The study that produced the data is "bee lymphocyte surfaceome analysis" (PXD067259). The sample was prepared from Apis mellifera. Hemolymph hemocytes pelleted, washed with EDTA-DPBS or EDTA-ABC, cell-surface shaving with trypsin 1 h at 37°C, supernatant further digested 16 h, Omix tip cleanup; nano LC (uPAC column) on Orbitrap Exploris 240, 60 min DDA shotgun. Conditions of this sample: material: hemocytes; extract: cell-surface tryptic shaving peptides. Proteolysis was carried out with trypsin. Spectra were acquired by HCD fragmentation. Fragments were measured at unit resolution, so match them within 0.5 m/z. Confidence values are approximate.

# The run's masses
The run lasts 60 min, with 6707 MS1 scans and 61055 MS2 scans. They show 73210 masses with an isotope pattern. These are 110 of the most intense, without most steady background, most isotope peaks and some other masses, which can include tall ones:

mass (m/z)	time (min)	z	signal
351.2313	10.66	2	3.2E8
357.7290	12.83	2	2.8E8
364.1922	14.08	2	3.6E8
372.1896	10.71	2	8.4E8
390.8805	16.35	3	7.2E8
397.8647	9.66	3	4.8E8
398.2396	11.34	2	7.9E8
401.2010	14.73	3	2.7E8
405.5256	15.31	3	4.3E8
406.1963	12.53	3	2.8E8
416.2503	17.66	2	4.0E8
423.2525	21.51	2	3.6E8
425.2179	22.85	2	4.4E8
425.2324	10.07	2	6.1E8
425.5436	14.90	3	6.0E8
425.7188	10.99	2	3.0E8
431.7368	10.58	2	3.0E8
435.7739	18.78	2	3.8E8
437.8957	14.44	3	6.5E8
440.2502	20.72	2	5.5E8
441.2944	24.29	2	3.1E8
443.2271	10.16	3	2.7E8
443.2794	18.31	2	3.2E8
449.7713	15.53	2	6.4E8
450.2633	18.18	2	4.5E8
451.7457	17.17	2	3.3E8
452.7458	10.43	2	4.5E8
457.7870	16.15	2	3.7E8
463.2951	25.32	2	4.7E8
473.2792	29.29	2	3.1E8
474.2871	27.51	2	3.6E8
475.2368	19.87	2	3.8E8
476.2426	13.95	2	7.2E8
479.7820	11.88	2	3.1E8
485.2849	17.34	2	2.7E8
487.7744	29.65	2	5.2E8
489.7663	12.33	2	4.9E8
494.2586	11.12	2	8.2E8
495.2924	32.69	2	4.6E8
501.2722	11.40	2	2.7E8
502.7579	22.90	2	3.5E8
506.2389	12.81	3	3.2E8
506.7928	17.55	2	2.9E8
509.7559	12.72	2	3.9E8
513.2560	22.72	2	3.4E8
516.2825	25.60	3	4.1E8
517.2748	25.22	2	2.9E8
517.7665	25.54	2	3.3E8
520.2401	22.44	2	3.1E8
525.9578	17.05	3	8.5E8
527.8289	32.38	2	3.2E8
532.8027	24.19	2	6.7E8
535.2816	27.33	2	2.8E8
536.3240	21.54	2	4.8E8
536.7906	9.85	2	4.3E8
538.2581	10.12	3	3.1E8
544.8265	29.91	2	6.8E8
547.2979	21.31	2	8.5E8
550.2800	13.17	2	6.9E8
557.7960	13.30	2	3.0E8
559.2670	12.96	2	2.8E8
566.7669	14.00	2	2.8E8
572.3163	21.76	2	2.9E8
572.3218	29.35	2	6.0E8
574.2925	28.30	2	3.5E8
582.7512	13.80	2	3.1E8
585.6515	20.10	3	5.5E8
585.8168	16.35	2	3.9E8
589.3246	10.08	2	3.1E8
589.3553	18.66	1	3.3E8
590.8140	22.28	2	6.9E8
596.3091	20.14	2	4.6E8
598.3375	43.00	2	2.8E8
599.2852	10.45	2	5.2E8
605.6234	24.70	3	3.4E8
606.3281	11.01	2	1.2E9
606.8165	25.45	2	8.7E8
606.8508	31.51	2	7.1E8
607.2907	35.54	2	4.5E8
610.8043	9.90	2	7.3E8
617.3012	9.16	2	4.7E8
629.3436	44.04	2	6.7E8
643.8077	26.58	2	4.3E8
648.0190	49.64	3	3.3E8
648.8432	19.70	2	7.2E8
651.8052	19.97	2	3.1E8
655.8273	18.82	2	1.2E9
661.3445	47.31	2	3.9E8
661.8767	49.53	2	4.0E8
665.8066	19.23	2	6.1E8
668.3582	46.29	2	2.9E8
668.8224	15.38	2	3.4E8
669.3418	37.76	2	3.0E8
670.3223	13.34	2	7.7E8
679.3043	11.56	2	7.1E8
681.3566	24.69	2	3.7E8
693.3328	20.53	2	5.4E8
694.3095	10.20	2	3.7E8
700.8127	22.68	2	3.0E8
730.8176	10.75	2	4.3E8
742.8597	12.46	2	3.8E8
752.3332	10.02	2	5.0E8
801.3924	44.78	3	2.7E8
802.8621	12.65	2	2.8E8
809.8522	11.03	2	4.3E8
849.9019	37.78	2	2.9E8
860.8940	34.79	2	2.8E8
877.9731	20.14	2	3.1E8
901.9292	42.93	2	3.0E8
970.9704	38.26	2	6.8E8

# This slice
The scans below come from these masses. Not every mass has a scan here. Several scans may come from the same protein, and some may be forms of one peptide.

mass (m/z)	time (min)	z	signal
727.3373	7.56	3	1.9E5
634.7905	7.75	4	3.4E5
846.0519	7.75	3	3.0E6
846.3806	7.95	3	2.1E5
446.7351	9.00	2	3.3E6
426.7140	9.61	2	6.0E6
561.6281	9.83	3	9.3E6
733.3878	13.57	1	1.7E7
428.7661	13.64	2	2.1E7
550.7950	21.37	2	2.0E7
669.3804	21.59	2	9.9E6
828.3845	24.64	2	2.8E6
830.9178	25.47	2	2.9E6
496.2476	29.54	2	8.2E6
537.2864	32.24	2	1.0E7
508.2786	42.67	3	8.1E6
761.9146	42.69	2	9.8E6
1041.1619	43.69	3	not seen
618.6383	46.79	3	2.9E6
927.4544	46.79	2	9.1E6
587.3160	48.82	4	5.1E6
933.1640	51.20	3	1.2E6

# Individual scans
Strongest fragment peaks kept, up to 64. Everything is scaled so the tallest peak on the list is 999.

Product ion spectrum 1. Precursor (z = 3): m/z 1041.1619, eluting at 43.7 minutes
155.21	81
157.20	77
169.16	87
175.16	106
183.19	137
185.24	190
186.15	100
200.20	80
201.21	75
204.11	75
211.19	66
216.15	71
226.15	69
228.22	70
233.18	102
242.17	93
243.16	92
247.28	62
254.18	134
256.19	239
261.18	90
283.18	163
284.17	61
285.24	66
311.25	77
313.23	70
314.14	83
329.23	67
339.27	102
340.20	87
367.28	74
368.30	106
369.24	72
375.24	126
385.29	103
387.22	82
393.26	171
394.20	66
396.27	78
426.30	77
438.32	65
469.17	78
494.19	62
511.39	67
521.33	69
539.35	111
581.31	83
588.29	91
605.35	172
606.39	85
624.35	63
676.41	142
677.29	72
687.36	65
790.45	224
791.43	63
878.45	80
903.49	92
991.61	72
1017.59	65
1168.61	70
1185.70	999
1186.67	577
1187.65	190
Labelled peaks: 175.16 = y1; 185.24 = b2; 256.19 = b3; 375.24 = y3-H2O; 387.22 = b4; 393.26 = y3; 581.31 = b12++; 588.29 = y5-NH3; 605.35 = y5; 606.39 = y5 isotope; 676.41 = y6; 677.29 = y6 isotope; 790.45 = y7; 791.43 = y7 isotope; 903.49 = y8; 1017.59 = y9; 1168.61 = y11-NH3; 1185.70 = y11; 1186.67 = y11 isotope
Suggested sequence: ALAMSLEGAETSSSTADNTVPANINAPDFAR 0.90
Protein: 26S proteasome non-ATPase regulatory subunit 4 (409609, A0A7M7R3T3)

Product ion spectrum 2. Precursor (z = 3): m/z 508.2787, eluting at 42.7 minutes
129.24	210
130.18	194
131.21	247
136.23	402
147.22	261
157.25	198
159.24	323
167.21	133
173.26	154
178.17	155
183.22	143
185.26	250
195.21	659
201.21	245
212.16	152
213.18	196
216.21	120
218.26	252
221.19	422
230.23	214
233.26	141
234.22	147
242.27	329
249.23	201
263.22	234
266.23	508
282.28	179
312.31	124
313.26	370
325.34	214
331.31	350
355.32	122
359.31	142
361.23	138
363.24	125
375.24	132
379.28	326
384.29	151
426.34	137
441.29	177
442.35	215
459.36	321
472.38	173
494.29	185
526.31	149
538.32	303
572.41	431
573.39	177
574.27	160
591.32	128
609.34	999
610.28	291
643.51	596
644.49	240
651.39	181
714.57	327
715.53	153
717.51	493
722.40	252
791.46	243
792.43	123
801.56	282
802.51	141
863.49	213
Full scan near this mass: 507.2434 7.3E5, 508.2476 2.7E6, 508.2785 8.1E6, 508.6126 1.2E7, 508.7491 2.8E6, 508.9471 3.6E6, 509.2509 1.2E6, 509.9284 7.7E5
Labelled peaks: 147.22 = y1; 167.21 = a2; 195.21 = b2; 201.21 = y2-NH3; 218.26 = y2; 230.23 = y4++; 266.23 = b3; 313.26 = y3-H2O; 331.31 = y3; 361.23 = b4-H2O; 379.28 = b4; 442.35 = y4-NH3; 459.36 = y4; 494.29 = b5; 572.41 = y5; 573.39 = y5 isotope; 591.32 = b6-H2O; 609.34 = b6; 610.28 = b6 isotope; 643.51 = y6; 644.49 = y6 isotope; 714.57 = y7; 715.53 = y7 isotope; 722.40 = b7; 791.46 = b8-H2O; 792.43 = b8-H2O isotope; 801.56 = y8; 802.51 = y8 isotope
Suggested sequence: GHALDDLSAALQLAK 0.99
Protein: 97 kDa heat shock protein isoform X2 (408706, A0A7M7GN12)

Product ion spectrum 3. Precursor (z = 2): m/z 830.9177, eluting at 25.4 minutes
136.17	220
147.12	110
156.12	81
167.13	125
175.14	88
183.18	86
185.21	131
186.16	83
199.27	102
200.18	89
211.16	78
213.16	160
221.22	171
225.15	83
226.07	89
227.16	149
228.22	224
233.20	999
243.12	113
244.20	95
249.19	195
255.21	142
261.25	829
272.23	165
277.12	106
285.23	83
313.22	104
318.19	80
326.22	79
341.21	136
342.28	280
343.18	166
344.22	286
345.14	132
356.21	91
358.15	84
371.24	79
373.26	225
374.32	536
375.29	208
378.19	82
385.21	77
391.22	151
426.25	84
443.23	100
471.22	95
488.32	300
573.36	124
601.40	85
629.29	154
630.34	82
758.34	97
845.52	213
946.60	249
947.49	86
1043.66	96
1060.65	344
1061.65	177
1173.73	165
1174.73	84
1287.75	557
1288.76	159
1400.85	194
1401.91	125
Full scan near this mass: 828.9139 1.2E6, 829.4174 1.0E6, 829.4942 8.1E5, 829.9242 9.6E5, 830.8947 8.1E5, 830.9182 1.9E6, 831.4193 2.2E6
Labelled peaks: 136.17 = Imm-Y; 175.14 = y1; 233.20 = a2; 261.25 = b2; 272.23 = y2; 356.21 = b3-H2O or y3-NH3; 373.26 = y3; 374.32 = b3; 488.32 = b4; 573.36 = a5; 601.40 = b5; 845.52 = y8; 946.60 = y9; 947.49 = y9 isotope; 1060.65 = y10; 1061.65 = y10 isotope; 1173.73 = y11; 1287.75 = y12; 1400.85 = y13; 1401.91 = y13 isotope
Suggested sequence: PYINLNTSEAANTPR 0.99
Protein: Uncharacterized protein LOC409065 isoform X2 (LOC409065, A0A7M7M0T2)

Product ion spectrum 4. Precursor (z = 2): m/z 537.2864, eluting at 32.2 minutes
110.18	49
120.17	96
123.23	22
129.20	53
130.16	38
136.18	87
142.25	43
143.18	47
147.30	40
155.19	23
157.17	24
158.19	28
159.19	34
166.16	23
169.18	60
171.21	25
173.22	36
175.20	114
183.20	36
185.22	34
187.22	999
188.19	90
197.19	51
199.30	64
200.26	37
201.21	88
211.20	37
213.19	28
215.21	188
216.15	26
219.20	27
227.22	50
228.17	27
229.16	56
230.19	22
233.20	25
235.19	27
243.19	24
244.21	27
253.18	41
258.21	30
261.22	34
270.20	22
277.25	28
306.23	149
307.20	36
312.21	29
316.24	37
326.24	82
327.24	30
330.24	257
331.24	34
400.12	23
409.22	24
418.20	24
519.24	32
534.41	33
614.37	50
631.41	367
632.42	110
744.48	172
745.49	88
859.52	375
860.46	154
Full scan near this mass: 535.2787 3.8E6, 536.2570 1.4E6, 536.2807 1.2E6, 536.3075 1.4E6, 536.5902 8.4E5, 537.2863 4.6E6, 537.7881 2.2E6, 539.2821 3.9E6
Labelled peaks: 157.17 = y1-H2O; 158.19 = y1-NH3; 175.20 = y1; 187.22 = a2; 197.19 = b2-H2O; 215.21 = b2; 306.23 = y2; 312.21 = b3-H2O; 316.24 = y5++; 330.24 = b3; 418.20 = y3-NH3; 534.41 = y4; 614.37 = y5-NH3; 631.41 = y5; 632.42 = y5 isotope; 744.48 = y6; 745.49 = y6 isotope; 859.52 = y7; 860.46 = y7 isotope
Suggested sequence: TIDLPVEMR 0.99
Protein: 97 kDa heat shock protein isoform X2 (408706, A0A7M7GN12)

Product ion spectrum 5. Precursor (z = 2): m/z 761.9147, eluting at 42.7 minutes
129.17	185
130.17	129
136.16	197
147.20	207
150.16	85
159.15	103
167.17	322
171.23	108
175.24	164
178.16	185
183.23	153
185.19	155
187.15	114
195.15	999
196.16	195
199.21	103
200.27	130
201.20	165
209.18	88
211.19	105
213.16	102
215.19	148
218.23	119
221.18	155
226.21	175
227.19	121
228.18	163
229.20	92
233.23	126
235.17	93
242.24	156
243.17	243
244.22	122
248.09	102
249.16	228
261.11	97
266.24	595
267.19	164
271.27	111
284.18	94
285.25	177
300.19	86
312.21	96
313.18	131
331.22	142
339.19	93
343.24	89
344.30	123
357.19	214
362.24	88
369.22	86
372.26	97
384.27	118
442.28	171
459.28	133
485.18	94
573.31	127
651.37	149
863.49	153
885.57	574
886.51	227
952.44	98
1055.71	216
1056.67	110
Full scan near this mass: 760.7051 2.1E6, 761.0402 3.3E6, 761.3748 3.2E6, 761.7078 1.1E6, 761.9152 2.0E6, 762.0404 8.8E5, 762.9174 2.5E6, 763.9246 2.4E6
Same neutral mass as scan 2, in a different charge state and at about the same time. Shared peaks include that scan's b2, b3, y1, y2, y3 and y4.
Labelled peaks: 129.17 = y1-H2O; 147.20 = y1; 167.17 = a2; 195.15 = b2; 200.27 = y2-H2O; 201.20 = y2-NH3; 218.23 = y2; 248.09 = b3-H2O; 266.24 = b3; 331.22 = y3; 442.28 = y4-NH3; 459.28 = y4
Suggested sequence: GHALDDLSAALQLAK 0.99
Protein: 97 kDa heat shock protein isoform X2 (408706, A0A7M7GN12)

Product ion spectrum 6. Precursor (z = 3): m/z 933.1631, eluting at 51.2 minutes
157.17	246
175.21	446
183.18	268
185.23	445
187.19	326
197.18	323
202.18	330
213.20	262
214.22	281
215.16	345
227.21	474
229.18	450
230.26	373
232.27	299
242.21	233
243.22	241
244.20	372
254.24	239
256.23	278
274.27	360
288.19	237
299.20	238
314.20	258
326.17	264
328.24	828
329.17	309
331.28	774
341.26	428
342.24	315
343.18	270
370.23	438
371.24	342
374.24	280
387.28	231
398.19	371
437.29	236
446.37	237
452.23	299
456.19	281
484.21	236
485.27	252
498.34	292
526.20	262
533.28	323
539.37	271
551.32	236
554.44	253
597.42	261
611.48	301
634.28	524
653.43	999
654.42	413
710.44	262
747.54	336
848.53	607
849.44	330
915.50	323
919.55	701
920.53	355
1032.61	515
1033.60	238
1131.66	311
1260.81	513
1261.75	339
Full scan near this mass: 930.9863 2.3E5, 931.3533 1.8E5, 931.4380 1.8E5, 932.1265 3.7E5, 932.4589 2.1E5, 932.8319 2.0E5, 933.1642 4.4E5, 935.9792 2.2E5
Labelled peaks: 157.17 = y1-H2O; 175.21 = y1; 202.18 = b2; 214.22 = y2-H2O; 232.27 = y2; 299.20 = b3; 314.20 = y3-NH3; 331.28 = y3; 374.24 = y7++; 446.37 = y4; 533.28 = y5; 634.28 = y6; 653.43 = b13-H2O++; 710.44 = b14-H2O++; 747.54 = y7; 848.53 = y8; 849.44 = y8 isotope; 919.55 = y9; 920.53 = y9 isotope; 1032.61 = y10; 1033.60 = y10 isotope; 1131.66 = y11; 1260.81 = y12; 1261.75 = y12 isotope
Suggested sequence: SNPENNVGLITLANVEVLATLTSDVGR via the M+1 peak 0.98
Protein: 26S proteasome non-ATPase regulatory subunit 4 (409609, A0A7M7R3T3)

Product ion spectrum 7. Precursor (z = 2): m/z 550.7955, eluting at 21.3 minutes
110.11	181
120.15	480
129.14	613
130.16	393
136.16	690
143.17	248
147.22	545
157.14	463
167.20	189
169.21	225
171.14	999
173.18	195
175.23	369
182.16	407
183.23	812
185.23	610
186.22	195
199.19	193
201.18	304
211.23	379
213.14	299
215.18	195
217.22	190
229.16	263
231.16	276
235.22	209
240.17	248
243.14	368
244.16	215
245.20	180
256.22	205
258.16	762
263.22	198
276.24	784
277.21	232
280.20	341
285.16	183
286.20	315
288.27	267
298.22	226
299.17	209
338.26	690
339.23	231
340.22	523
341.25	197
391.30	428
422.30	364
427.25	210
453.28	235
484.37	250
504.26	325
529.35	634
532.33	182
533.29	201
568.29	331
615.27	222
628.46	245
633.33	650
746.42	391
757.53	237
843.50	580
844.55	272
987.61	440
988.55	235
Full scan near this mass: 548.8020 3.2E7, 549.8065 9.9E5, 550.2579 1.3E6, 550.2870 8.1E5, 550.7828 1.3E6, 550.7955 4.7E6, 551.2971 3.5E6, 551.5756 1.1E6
Labelled peaks: 129.14 = y1-H2O; 143.17 = a2; 147.22 = y1; 171.14 = b2; 240.17 = b3-H2O; 258.16 = b3; 276.24 = y2; 391.30 = y3; 422.30 = y7++; 504.26 = y4; 633.33 = y5; 746.42 = y6; 843.50 = y7; 844.55 = y7 isotope; 987.61 = y9; 988.55 = y9 isotope
Suggested sequence: IGSPIEIDEK 0.99
Protein: 26S proteasome non-ATPase regulatory subunit 4 (409609, A0A7M7R3T3)

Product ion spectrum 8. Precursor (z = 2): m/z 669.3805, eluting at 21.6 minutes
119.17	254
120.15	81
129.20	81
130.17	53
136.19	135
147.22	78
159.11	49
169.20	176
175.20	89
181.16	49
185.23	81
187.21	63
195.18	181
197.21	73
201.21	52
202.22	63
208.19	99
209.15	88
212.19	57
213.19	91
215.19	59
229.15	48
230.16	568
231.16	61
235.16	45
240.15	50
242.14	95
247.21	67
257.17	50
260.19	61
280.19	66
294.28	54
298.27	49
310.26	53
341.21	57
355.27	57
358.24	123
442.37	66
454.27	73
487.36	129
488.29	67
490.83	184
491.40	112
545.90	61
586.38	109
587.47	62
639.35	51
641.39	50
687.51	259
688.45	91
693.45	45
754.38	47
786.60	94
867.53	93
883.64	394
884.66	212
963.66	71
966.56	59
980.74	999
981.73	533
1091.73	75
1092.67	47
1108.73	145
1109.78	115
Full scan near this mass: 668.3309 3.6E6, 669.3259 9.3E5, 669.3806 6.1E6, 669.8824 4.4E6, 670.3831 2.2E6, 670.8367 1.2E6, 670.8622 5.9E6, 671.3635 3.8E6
Labelled peaks: 175.20 = y1; 202.22 = a2; 212.19 = b2-H2O; 213.19 = b2-NH3; 230.16 = b2; 341.21 = b3-NH3; 358.24 = b3; 442.37 = y8++; 487.36 = y4; 490.83 = y9++; 586.38 = y5; 687.51 = y6; 688.45 = y6 isotope; 786.60 = y7; 883.64 = y8; 884.66 = y8 isotope; 963.66 = y9-NH3; 980.74 = y9; 981.73 = y9 isotope; 1091.73 = y10-NH3; 1092.67 = y10-NH3 isotope; 1108.73 = y10; 1109.78 = y10 isotope
Suggested sequence: TQQPPVTVAQIR 0.99
Protein: 97 kDa heat shock protein isoform X2 (408706, A0A7M7GN12)

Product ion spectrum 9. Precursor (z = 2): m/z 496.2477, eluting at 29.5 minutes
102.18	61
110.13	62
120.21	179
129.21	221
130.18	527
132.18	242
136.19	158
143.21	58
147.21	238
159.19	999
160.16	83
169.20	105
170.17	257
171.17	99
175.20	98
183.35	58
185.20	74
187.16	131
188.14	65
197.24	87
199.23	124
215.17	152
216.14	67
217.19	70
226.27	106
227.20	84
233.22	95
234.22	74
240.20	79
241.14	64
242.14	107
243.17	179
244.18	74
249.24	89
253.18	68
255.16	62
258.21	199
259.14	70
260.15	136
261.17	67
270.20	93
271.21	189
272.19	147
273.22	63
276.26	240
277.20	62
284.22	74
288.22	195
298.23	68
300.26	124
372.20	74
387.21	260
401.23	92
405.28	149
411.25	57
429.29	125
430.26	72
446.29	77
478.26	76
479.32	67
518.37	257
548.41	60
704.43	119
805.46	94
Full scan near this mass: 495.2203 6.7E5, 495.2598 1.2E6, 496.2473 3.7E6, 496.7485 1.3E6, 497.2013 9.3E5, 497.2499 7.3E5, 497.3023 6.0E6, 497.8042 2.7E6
Labelled peaks: 129.21 = y1-H2O; 130.18 = y1-NH3; 147.21 = y1; 258.21 = y2-H2O; 260.15 = a2; 270.20 = b2-H2O; 276.26 = y2; 288.22 = b2; 405.28 = y3; 446.29 = a3; 518.37 = y4; 704.43 = y5; 805.46 = y6
Suggested sequence: WTWLEEK 0.99
Protein: 97 kDa heat shock protein isoform X2 (408706, A0A7M7GN12)

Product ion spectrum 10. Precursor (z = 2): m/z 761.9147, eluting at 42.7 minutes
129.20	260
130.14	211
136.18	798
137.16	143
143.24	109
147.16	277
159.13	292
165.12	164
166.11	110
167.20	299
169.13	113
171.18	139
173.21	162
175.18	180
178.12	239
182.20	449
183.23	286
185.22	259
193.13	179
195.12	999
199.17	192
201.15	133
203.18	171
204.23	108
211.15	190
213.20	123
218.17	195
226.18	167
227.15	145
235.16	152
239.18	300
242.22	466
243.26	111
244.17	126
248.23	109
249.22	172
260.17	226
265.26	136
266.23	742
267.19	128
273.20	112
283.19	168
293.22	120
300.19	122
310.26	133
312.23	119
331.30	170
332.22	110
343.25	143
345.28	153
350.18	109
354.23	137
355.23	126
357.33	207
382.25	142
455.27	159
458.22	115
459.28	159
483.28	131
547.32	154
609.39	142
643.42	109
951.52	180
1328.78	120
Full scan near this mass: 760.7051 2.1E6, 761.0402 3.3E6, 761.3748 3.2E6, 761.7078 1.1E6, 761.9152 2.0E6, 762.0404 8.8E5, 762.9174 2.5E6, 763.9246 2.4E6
The same precursor as scan 5 and at about the same time. Shared peaks include scan 5's b2, b3, y1, y2, y3 and y4.
Labelled peaks: 129.20 = y1-H2O; 147.16 = y1; 167.20 = a2; 195.12 = b2; 201.15 = y2-NH3; 218.17 = y2; 248.23 = b3-H2O; 266.23 = b3; 331.30 = y3; 459.28 = y4; 609.39 = b6; 643.42 = y6; 951.52 = b10; 1328.78 = y13
Suggested sequence: GHALDDLSAALQLAK 0.99
Protein: 97 kDa heat shock protein isoform X2 (408706, A0A7M7GN12)

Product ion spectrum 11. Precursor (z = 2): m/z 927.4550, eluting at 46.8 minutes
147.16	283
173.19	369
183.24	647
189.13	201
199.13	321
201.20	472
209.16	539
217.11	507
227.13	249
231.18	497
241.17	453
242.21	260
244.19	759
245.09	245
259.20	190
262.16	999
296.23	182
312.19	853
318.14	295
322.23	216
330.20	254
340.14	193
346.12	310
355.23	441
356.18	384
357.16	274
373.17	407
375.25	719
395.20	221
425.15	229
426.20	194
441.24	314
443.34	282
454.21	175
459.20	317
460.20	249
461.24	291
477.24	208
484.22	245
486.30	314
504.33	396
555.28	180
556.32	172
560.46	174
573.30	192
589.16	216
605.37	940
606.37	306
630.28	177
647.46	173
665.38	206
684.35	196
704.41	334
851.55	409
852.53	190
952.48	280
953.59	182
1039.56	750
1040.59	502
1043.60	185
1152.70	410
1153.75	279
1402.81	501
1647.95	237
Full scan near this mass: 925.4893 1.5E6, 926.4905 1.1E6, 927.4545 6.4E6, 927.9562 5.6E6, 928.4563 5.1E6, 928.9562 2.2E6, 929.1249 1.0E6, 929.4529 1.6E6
Labelled peaks: 147.16 = y1; 173.19 = a2; 183.24 = b2-H2O; 201.20 = b2; 244.19 = y2-H2O; 262.16 = y2; 312.19 = b3-H2O; 330.20 = b3; 375.25 = y3; 441.24 = b4-H2O; 459.20 = b4; 486.30 = y4-H2O; 504.33 = y4; 605.37 = y5; 606.37 = y5 isotope; 684.35 = b6-H2O; 704.41 = y6; 851.55 = y7; 852.53 = y7 isotope; 952.48 = y8; 953.59 = y8 isotope; 1039.56 = y9; 1040.59 = y9 isotope; 1152.70 = y10; 1153.75 = y10 isotope
Suggested sequence: LSEEDQLSTFVTEIDK 0.99
Protein: 97 kDa heat shock protein isoform X2 (408706, A0A7M7GN12)

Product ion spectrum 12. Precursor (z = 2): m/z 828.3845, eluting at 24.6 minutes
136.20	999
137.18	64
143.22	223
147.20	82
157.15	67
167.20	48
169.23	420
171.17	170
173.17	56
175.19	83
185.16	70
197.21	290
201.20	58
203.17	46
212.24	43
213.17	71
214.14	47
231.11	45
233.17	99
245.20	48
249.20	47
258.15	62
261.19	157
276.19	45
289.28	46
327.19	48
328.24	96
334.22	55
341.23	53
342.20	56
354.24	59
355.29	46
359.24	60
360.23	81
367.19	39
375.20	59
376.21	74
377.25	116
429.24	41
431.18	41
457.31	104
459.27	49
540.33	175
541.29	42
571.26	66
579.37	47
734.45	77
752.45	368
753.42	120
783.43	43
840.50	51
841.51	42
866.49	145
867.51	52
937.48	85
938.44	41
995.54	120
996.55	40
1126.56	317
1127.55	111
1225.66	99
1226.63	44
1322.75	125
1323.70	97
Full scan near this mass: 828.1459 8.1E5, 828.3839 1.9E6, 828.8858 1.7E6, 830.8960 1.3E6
Labelled peaks: 136.20 = Imm-Y; 143.22 = a2; 147.20 = y1; 171.17 = b2; 258.15 = y2-H2O; 276.19 = y2; 334.22 = b3; 359.24 = y3-H2O; 360.23 = y3-NH3; 377.25 = y3; 431.18 = b4; 540.33 = y4; 541.29 = y4 isotope; 752.45 = y6; 753.42 = y6 isotope; 866.49 = y7; 867.51 = y7 isotope; 995.54 = y8; 996.55 = y8 isotope; 1126.56 = y9; 1127.55 = y9 isotope; 1225.66 = y10; 1226.63 = y10 isotope; 1322.75 = y11; 1323.70 = y11 isotope
Suggested sequence: AVYPVMENPDYTEK 0.99
Protein: Uncharacterized protein LOC409065 isoform X2 (LOC409065, A0A7M7M0T2)

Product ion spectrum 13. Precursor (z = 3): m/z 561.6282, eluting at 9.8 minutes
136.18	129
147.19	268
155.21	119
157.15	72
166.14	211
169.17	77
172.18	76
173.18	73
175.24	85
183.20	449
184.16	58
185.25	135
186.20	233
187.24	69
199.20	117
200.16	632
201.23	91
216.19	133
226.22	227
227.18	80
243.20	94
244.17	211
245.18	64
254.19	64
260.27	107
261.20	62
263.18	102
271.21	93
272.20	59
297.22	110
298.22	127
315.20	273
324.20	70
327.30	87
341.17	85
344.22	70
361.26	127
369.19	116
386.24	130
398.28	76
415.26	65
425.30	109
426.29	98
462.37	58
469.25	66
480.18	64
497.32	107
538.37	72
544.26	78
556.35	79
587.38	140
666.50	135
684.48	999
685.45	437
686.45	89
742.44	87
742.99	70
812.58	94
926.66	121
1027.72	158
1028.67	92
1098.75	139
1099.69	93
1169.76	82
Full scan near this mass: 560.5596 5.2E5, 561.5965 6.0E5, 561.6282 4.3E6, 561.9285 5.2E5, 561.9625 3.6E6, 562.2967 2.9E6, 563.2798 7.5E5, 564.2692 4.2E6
Labelled peaks: 136.18 = b3++; 147.19 = y1; 172.18 = a2; 183.20 = b2-NH3; 200.16 = b2; 243.20 = a3 or y2-NH3; 254.19 = b3-NH3; 260.27 = y2; 271.21 = b3; 344.22 = y3-NH3; 361.26 = y3; 497.32 = b5-NH3; 538.37 = y15+++; 587.38 = y5; 666.50 = y6-H2O; 684.48 = y6; 685.45 = y6 isotope; 742.44 = y14++; 812.58 = y7; 926.66 = y8; 1027.72 = y9; 1028.67 = y9 isotope; 1098.75 = y10; 1099.69 = y10 isotope; 1169.76 = y11
Suggested sequence: AQANEAATNKPPETIK 0.99
Protein: 26S proteasome non-ATPase regulatory subunit 4 (409609, A0A7M7R3T3)

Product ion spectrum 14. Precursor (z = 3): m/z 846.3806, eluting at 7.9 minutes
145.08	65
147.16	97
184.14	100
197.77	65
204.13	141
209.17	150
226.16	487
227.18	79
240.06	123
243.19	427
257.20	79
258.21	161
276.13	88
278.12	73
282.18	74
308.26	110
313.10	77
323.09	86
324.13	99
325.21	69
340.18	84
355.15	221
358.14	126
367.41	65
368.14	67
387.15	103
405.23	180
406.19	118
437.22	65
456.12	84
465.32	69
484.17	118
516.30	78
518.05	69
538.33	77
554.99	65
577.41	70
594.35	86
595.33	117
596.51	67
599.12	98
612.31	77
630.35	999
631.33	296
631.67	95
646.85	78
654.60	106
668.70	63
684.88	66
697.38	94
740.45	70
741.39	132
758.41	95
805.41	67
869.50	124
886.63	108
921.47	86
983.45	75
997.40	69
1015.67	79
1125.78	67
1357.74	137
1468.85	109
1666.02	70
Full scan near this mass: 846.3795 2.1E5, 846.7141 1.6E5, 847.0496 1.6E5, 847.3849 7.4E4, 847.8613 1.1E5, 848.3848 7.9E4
Labelled peaks: 147.16 = y1; 226.16 = b2-NH3; 243.19 = b2; 258.21 = y2-H2O; 276.13 = y2; 340.18 = b3-H2O; 358.14 = b3; 405.23 = y3; 516.30 = y4-NH3; 630.35 = y5 or b6; 740.45 = y6-H2O; 741.39 = y6-NH3; 758.41 = y6; 869.50 = y7-NH3; 886.63 = y7; 921.47 = b9-H2O; 1357.74 = y11
Suggested sequence: NQN[+0.9840]SQGDGHIQTNQQQQPQEEK 0.80
Protein: 97 kDa heat shock protein isoform X2 (408706, A0A7M7GN12), if the peptide is right

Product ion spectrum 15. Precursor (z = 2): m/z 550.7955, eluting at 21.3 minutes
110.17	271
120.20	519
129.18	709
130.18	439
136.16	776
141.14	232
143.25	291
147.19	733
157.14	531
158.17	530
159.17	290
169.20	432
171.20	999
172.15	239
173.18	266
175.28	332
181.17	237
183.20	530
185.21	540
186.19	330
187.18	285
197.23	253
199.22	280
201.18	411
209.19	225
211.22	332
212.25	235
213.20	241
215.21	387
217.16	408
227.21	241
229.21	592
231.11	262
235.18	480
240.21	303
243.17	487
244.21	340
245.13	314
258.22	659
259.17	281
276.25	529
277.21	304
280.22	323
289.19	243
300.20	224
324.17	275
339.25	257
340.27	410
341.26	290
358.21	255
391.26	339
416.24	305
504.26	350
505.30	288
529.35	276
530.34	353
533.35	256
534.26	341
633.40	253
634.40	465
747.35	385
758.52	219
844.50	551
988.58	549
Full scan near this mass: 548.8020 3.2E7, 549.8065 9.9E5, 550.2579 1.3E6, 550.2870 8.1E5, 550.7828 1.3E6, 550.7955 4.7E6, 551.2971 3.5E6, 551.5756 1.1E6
The same precursor as scan 7 and at about the same time. Shared peaks include that scan's b2, b3, y1, y2, y3, y4 and y5.
Labelled peaks: 129.18 = y1-H2O; 143.25 = a2; 147.19 = y1; 171.20 = b2; 240.21 = b3-H2O; 258.22 = b3; 276.25 = y2; 391.26 = y3; 504.26 = y4; 633.40 = y5
Suggested sequence: IGSPIEIDEK 0.99
Protein: 26S proteasome non-ATPase regulatory subunit 4 (409609, A0A7M7R3T3)

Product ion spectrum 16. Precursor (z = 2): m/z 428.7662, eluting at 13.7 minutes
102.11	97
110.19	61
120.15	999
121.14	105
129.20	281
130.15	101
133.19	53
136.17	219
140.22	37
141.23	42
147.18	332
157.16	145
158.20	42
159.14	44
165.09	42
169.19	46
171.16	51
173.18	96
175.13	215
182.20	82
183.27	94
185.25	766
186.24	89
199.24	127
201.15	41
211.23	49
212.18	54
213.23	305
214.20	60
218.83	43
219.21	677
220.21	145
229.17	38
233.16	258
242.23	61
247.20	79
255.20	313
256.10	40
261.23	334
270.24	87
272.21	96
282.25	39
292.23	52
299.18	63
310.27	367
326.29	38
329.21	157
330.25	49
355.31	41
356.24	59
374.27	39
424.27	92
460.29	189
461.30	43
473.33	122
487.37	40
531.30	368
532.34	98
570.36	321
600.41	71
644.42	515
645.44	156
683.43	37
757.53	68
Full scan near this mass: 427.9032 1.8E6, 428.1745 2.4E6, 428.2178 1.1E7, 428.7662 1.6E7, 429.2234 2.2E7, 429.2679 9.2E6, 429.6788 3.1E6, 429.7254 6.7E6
Labelled peaks: 157.16 = y1-H2O; 175.13 = y1; 185.25 = a2; 213.23 = b2; 255.20 = y2-NH3; 272.21 = y2; 326.29 = b3; 355.31 = y3-H2O; 356.24 = y3-NH3; 460.29 = y4; 461.30 = y4 isotope; 531.30 = y5; 532.34 = y5 isotope; 644.42 = y6; 645.44 = y6 isotope; 757.53 = y7
Suggested sequence: VLLASTPR 0.99
Protein: 97 kDa heat shock protein isoform X2 (408706, A0A7M7GN12)

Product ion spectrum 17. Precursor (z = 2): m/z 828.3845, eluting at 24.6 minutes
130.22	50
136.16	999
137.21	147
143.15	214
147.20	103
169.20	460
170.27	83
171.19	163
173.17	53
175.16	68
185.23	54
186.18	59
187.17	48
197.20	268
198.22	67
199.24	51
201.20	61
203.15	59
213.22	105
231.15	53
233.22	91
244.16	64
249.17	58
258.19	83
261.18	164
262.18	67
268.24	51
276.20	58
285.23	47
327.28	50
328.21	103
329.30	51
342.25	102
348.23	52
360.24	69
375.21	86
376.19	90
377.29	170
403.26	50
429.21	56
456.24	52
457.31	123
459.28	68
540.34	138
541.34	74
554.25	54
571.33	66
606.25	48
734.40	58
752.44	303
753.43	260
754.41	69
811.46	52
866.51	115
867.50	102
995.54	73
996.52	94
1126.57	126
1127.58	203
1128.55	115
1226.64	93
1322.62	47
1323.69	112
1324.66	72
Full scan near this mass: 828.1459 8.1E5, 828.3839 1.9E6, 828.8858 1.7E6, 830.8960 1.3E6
The same precursor as scan 12 and at about the same time. Shared peaks include scan 12's y2, y3, y4, y6, y7, y8, y9 and y11.
Labelled peaks: 130.22 = y1-NH3; 136.16 = Imm-Y; 143.15 = a2; 147.20 = y1; 171.19 = b2; 258.19 = y2-H2O; 276.20 = y2; 360.24 = y3-NH3; 377.29 = y3; 403.26 = a4; 540.34 = y4; 752.44 = y6; 866.51 = y7; 995.54 = y8; 1126.57 = y9; 1322.62 = y11
Suggested sequence: AVYPVMENPDYTEK 0.99
Protein: Uncharacterized protein LOC409065 isoform X2 (LOC409065, A0A7M7M0T2)

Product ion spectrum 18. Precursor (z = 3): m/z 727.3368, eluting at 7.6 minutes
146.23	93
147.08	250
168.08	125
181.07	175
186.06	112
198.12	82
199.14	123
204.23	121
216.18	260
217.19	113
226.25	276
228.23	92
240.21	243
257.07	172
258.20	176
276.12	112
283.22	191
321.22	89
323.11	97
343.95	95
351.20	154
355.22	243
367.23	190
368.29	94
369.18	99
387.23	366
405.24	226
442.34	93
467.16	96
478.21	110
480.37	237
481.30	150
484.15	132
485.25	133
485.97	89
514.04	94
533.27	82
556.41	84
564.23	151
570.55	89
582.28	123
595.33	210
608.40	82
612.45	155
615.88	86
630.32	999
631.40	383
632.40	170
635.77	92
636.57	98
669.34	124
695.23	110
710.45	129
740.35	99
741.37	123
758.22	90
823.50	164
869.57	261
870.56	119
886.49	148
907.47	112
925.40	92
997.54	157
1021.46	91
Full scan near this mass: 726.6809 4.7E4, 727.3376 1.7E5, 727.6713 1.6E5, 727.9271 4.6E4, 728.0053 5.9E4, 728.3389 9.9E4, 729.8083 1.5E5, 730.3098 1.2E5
Labelled peaks: 147.08 = y1; 198.12 = b2-H2O; 199.14 = b2-NH3; 216.18 = b2; 258.20 = y2-H2O; 276.12 = y2; 387.23 = y3-H2O; 405.24 = y3; 533.27 = y4; 564.23 = b6-H2O; 582.28 = b6; 630.32 = y5; 631.40 = y5 isotope; 741.37 = y6-NH3; 823.50 = b8; 886.49 = y7; 997.54 = y8-NH3
Suggested sequence: SQGDGHIQTNQQQQPQEEK 0.99
Protein: 97 kDa heat shock protein isoform X2 (408706, A0A7M7GN12)

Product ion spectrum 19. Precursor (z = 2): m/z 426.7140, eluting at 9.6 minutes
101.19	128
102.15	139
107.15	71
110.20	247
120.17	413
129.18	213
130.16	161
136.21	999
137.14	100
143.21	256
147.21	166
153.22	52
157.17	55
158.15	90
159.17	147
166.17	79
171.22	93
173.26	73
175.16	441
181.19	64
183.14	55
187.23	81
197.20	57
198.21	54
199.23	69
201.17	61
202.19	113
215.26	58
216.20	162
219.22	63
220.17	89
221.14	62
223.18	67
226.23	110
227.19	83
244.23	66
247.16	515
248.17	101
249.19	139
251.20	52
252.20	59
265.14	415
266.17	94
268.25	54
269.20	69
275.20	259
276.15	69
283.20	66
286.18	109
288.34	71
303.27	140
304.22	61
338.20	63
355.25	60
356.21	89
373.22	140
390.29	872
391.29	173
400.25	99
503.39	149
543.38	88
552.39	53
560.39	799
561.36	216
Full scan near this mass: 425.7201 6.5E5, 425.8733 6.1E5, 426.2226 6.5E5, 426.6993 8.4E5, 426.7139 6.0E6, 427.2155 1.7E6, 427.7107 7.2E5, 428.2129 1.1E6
Labelled peaks: 102.15 = a1; 136.21 = Imm-Y; 157.17 = y1-H2O; 158.15 = y1-NH3; 175.16 = y1; 252.20 = y4++; 265.14 = a2; 275.20 = b2-H2O; 286.18 = y2-NH3; 303.27 = y2; 373.22 = y3-NH3; 390.29 = y3; 391.29 = y3 isotope; 503.39 = y4; 543.38 = y5-NH3; 560.39 = y5; 561.36 = y5 isotope
Suggested sequence: EYGLSQR 0.90
Protein: 97 kDa heat shock protein isoform X2 (408706, A0A7M7GN12)

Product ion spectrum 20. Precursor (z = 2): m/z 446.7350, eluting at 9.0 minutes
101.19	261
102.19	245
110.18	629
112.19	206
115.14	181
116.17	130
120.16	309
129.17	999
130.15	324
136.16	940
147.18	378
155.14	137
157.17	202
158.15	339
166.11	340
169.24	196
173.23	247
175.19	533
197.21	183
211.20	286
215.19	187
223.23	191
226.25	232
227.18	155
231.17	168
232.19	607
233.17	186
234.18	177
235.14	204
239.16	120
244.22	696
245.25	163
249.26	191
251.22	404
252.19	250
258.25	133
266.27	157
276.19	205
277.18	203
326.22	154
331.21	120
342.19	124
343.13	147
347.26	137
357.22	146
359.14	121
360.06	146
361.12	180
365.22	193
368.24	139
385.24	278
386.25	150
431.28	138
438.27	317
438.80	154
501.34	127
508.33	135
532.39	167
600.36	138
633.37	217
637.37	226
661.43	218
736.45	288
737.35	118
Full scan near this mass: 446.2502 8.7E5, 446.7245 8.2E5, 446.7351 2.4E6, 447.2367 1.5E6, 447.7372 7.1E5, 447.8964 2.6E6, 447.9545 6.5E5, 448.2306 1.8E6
Labelled peaks: 120.16 = Imm-F; 129.17 = a1; 157.17 = y1-H2O; 158.15 = y1-NH3; 175.19 = y1; 215.19 = y2-NH3; 232.19 = y2; 239.16 = b2-NH3; 357.22 = a3; 361.12 = y3; 368.24 = b3-NH3; 385.24 = b3; 508.33 = y4; 532.39 = b4; 637.37 = y5; 661.43 = b5; 736.45 = y6; 737.35 = y6 isotope
Suggested sequence: RVEFEGR 0.99
Protein: 97 kDa heat shock protein isoform X2 (408706, A0A7M7GN12)

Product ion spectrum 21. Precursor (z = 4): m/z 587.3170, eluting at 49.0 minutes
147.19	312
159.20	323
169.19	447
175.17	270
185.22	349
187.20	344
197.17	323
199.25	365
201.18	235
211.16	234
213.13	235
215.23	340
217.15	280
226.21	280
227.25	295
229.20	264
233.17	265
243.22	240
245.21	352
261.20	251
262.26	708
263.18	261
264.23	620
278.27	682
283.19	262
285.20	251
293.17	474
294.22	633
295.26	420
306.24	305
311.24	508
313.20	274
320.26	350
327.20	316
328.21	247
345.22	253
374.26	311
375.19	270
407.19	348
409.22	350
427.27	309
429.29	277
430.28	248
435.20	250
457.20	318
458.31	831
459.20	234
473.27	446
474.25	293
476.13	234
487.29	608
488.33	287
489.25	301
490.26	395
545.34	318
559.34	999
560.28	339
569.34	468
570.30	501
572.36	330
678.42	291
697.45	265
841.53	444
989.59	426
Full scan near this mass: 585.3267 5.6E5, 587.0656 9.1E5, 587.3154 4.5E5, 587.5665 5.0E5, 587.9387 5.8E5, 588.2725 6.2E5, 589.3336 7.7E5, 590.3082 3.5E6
Labelled peaks: none made
Suggested sequence: unassigned

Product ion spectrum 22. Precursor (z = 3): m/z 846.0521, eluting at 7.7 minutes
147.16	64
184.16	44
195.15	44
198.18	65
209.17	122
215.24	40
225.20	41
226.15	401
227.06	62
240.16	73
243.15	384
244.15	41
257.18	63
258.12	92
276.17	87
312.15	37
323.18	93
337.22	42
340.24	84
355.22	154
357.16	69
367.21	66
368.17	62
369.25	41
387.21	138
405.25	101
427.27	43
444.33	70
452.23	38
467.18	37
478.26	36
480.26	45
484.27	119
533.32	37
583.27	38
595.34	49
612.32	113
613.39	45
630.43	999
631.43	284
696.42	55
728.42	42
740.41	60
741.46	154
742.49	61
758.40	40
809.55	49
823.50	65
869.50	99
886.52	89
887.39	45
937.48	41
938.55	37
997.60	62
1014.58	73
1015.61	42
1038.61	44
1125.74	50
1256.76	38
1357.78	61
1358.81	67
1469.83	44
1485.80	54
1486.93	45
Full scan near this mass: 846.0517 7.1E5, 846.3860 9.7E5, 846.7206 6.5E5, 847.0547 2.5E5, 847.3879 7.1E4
Relative to scan 18, the neutral mass is about 356.15 Da heavier. Shared peaks include that scan's y1, y2, y3, y4, y5 and y7.
Labelled peaks: 147.16 = y1; 215.24 = a2; 225.20 = b2-H2O; 226.15 = b2-NH3; 243.15 = b2; 258.12 = y2-H2O; 276.17 = y2; 340.24 = b3-NH3; 357.16 = b3; 387.21 = y3-H2O; 405.25 = y3; 427.27 = b4-NH3; 444.33 = b4; 533.32 = y4; 612.32 = b6-NH3 or y5-H2O; 630.43 = y5; 631.43 = y5 isotope; 740.41 = y6-H2O; 741.46 = y6-NH3; 742.49 = y6-NH3 isotope; 758.40 = y6; 869.50 = y7-NH3; 886.52 = y7; 887.39 = y7 isotope; 997.60 = y8-NH3; 1014.58 = y8; 1015.61 = y8 isotope; 1256.76 = y10; 1357.78 = y11; 1485.80 = y12; 1486.93 = y12 isotope
Suggested sequence: NQNSQGDGHIQTNQQQQPQEEK 0.99
Protein: 97 kDa heat shock protein isoform X2 (408706, A0A7M7GN12)

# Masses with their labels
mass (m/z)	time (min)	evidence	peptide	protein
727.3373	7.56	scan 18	SQGDGHIQTNQQQQPQEEK	97 kDa heat shock protein isoform X2 (A0A7M7GN12)
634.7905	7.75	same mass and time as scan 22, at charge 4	NQNSQGDGHIQTNQQQQPQEEK	97 kDa heat shock protein isoform X2 (A0A7M7GN12)
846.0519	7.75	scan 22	NQNSQGDGHIQTNQQQQPQEEK	97 kDa heat shock protein isoform X2 (A0A7M7GN12)
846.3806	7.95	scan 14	NQN[+0.9840]SQGDGHIQTNQQQQPQEEK (uncertain)	97 kDa heat shock protein isoform X2 (A0A7M7GN12), if the peptide is right
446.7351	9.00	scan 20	RVEFEGR	97 kDa heat shock protein isoform X2 (A0A7M7GN12)
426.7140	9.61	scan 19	EYGLSQR	97 kDa heat shock protein isoform X2 (A0A7M7GN12)
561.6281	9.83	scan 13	AQANEAATNKPPETIK	26S proteasome non-ATPase regulatory subunit 4 (A0A7M7R3T3)
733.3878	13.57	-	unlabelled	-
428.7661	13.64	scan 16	VLLASTPR	97 kDa heat shock protein isoform X2 (A0A7M7GN12)
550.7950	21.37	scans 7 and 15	IGSPIEIDEK	26S proteasome non-ATPase regulatory subunit 4 (A0A7M7R3T3)
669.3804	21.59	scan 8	TQQPPVTVAQIR	97 kDa heat shock protein isoform X2 (A0A7M7GN12)
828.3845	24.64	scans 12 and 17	AVYPVMENPDYTEK	Uncharacterized protein LOC409065 isoform X2 (A0A7M7M0T2)
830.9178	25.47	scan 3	PYINLNTSEAANTPR	Uncharacterized protein LOC409065 isoform X2 (A0A7M7M0T2)
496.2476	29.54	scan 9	WTWLEEK	97 kDa heat shock protein isoform X2 (A0A7M7GN12)
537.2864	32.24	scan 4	TIDLPVEMR	97 kDa heat shock protein isoform X2 (A0A7M7GN12)
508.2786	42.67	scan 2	GHALDDLSAALQLAK	97 kDa heat shock protein isoform X2 (A0A7M7GN12)
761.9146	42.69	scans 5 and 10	GHALDDLSAALQLAK	97 kDa heat shock protein isoform X2 (A0A7M7GN12)
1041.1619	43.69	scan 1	ALAMSLEGAETSSSTADNTVPANINAPDFAR	26S proteasome non-ATPase regulatory subunit 4 (A0A7M7R3T3)
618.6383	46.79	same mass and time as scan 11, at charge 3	LSEEDQLSTFVTEIDK	97 kDa heat shock protein isoform X2 (A0A7M7GN12)
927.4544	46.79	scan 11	LSEEDQLSTFVTEIDK	97 kDa heat shock protein isoform X2 (A0A7M7GN12)
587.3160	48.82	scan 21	unlabelled	-
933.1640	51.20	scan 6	SNPENNVGLITLANVEVLATLTSDVGR via the M+1 peak	26S proteasome non-ATPase regulatory subunit 4 (A0A7M7R3T3)

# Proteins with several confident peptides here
- Scans 1, 6, 7, 13 and 15: 4 peptides of 26S proteasome non-ATPase regulatory subunit 4 (409609, A0A7M7R3T3). These scans cover residues 43-69, 112-121, 238-253 and 265-295 of its 399 residues.
- Scans 2, 4, 5, 8, 9, 10, 11, 16, 18, 19, 20 and 22: 10 peptides of 97 kDa heat shock protein isoform X2 (408706, A0A7M7GN12). These scans cover residues 569-584, 624-639, 683-704, 739-745, 747-766 and 806-827 of its 831 residues. Scan 14 may belong here too.
- Scans 3, 12 and 17: 2 peptides of Uncharacterized protein LOC409065 isoform X2 (LOC409065, A0A7M7M0T2). These scans cover residues 221-235 and 322-335 of its 464 residues.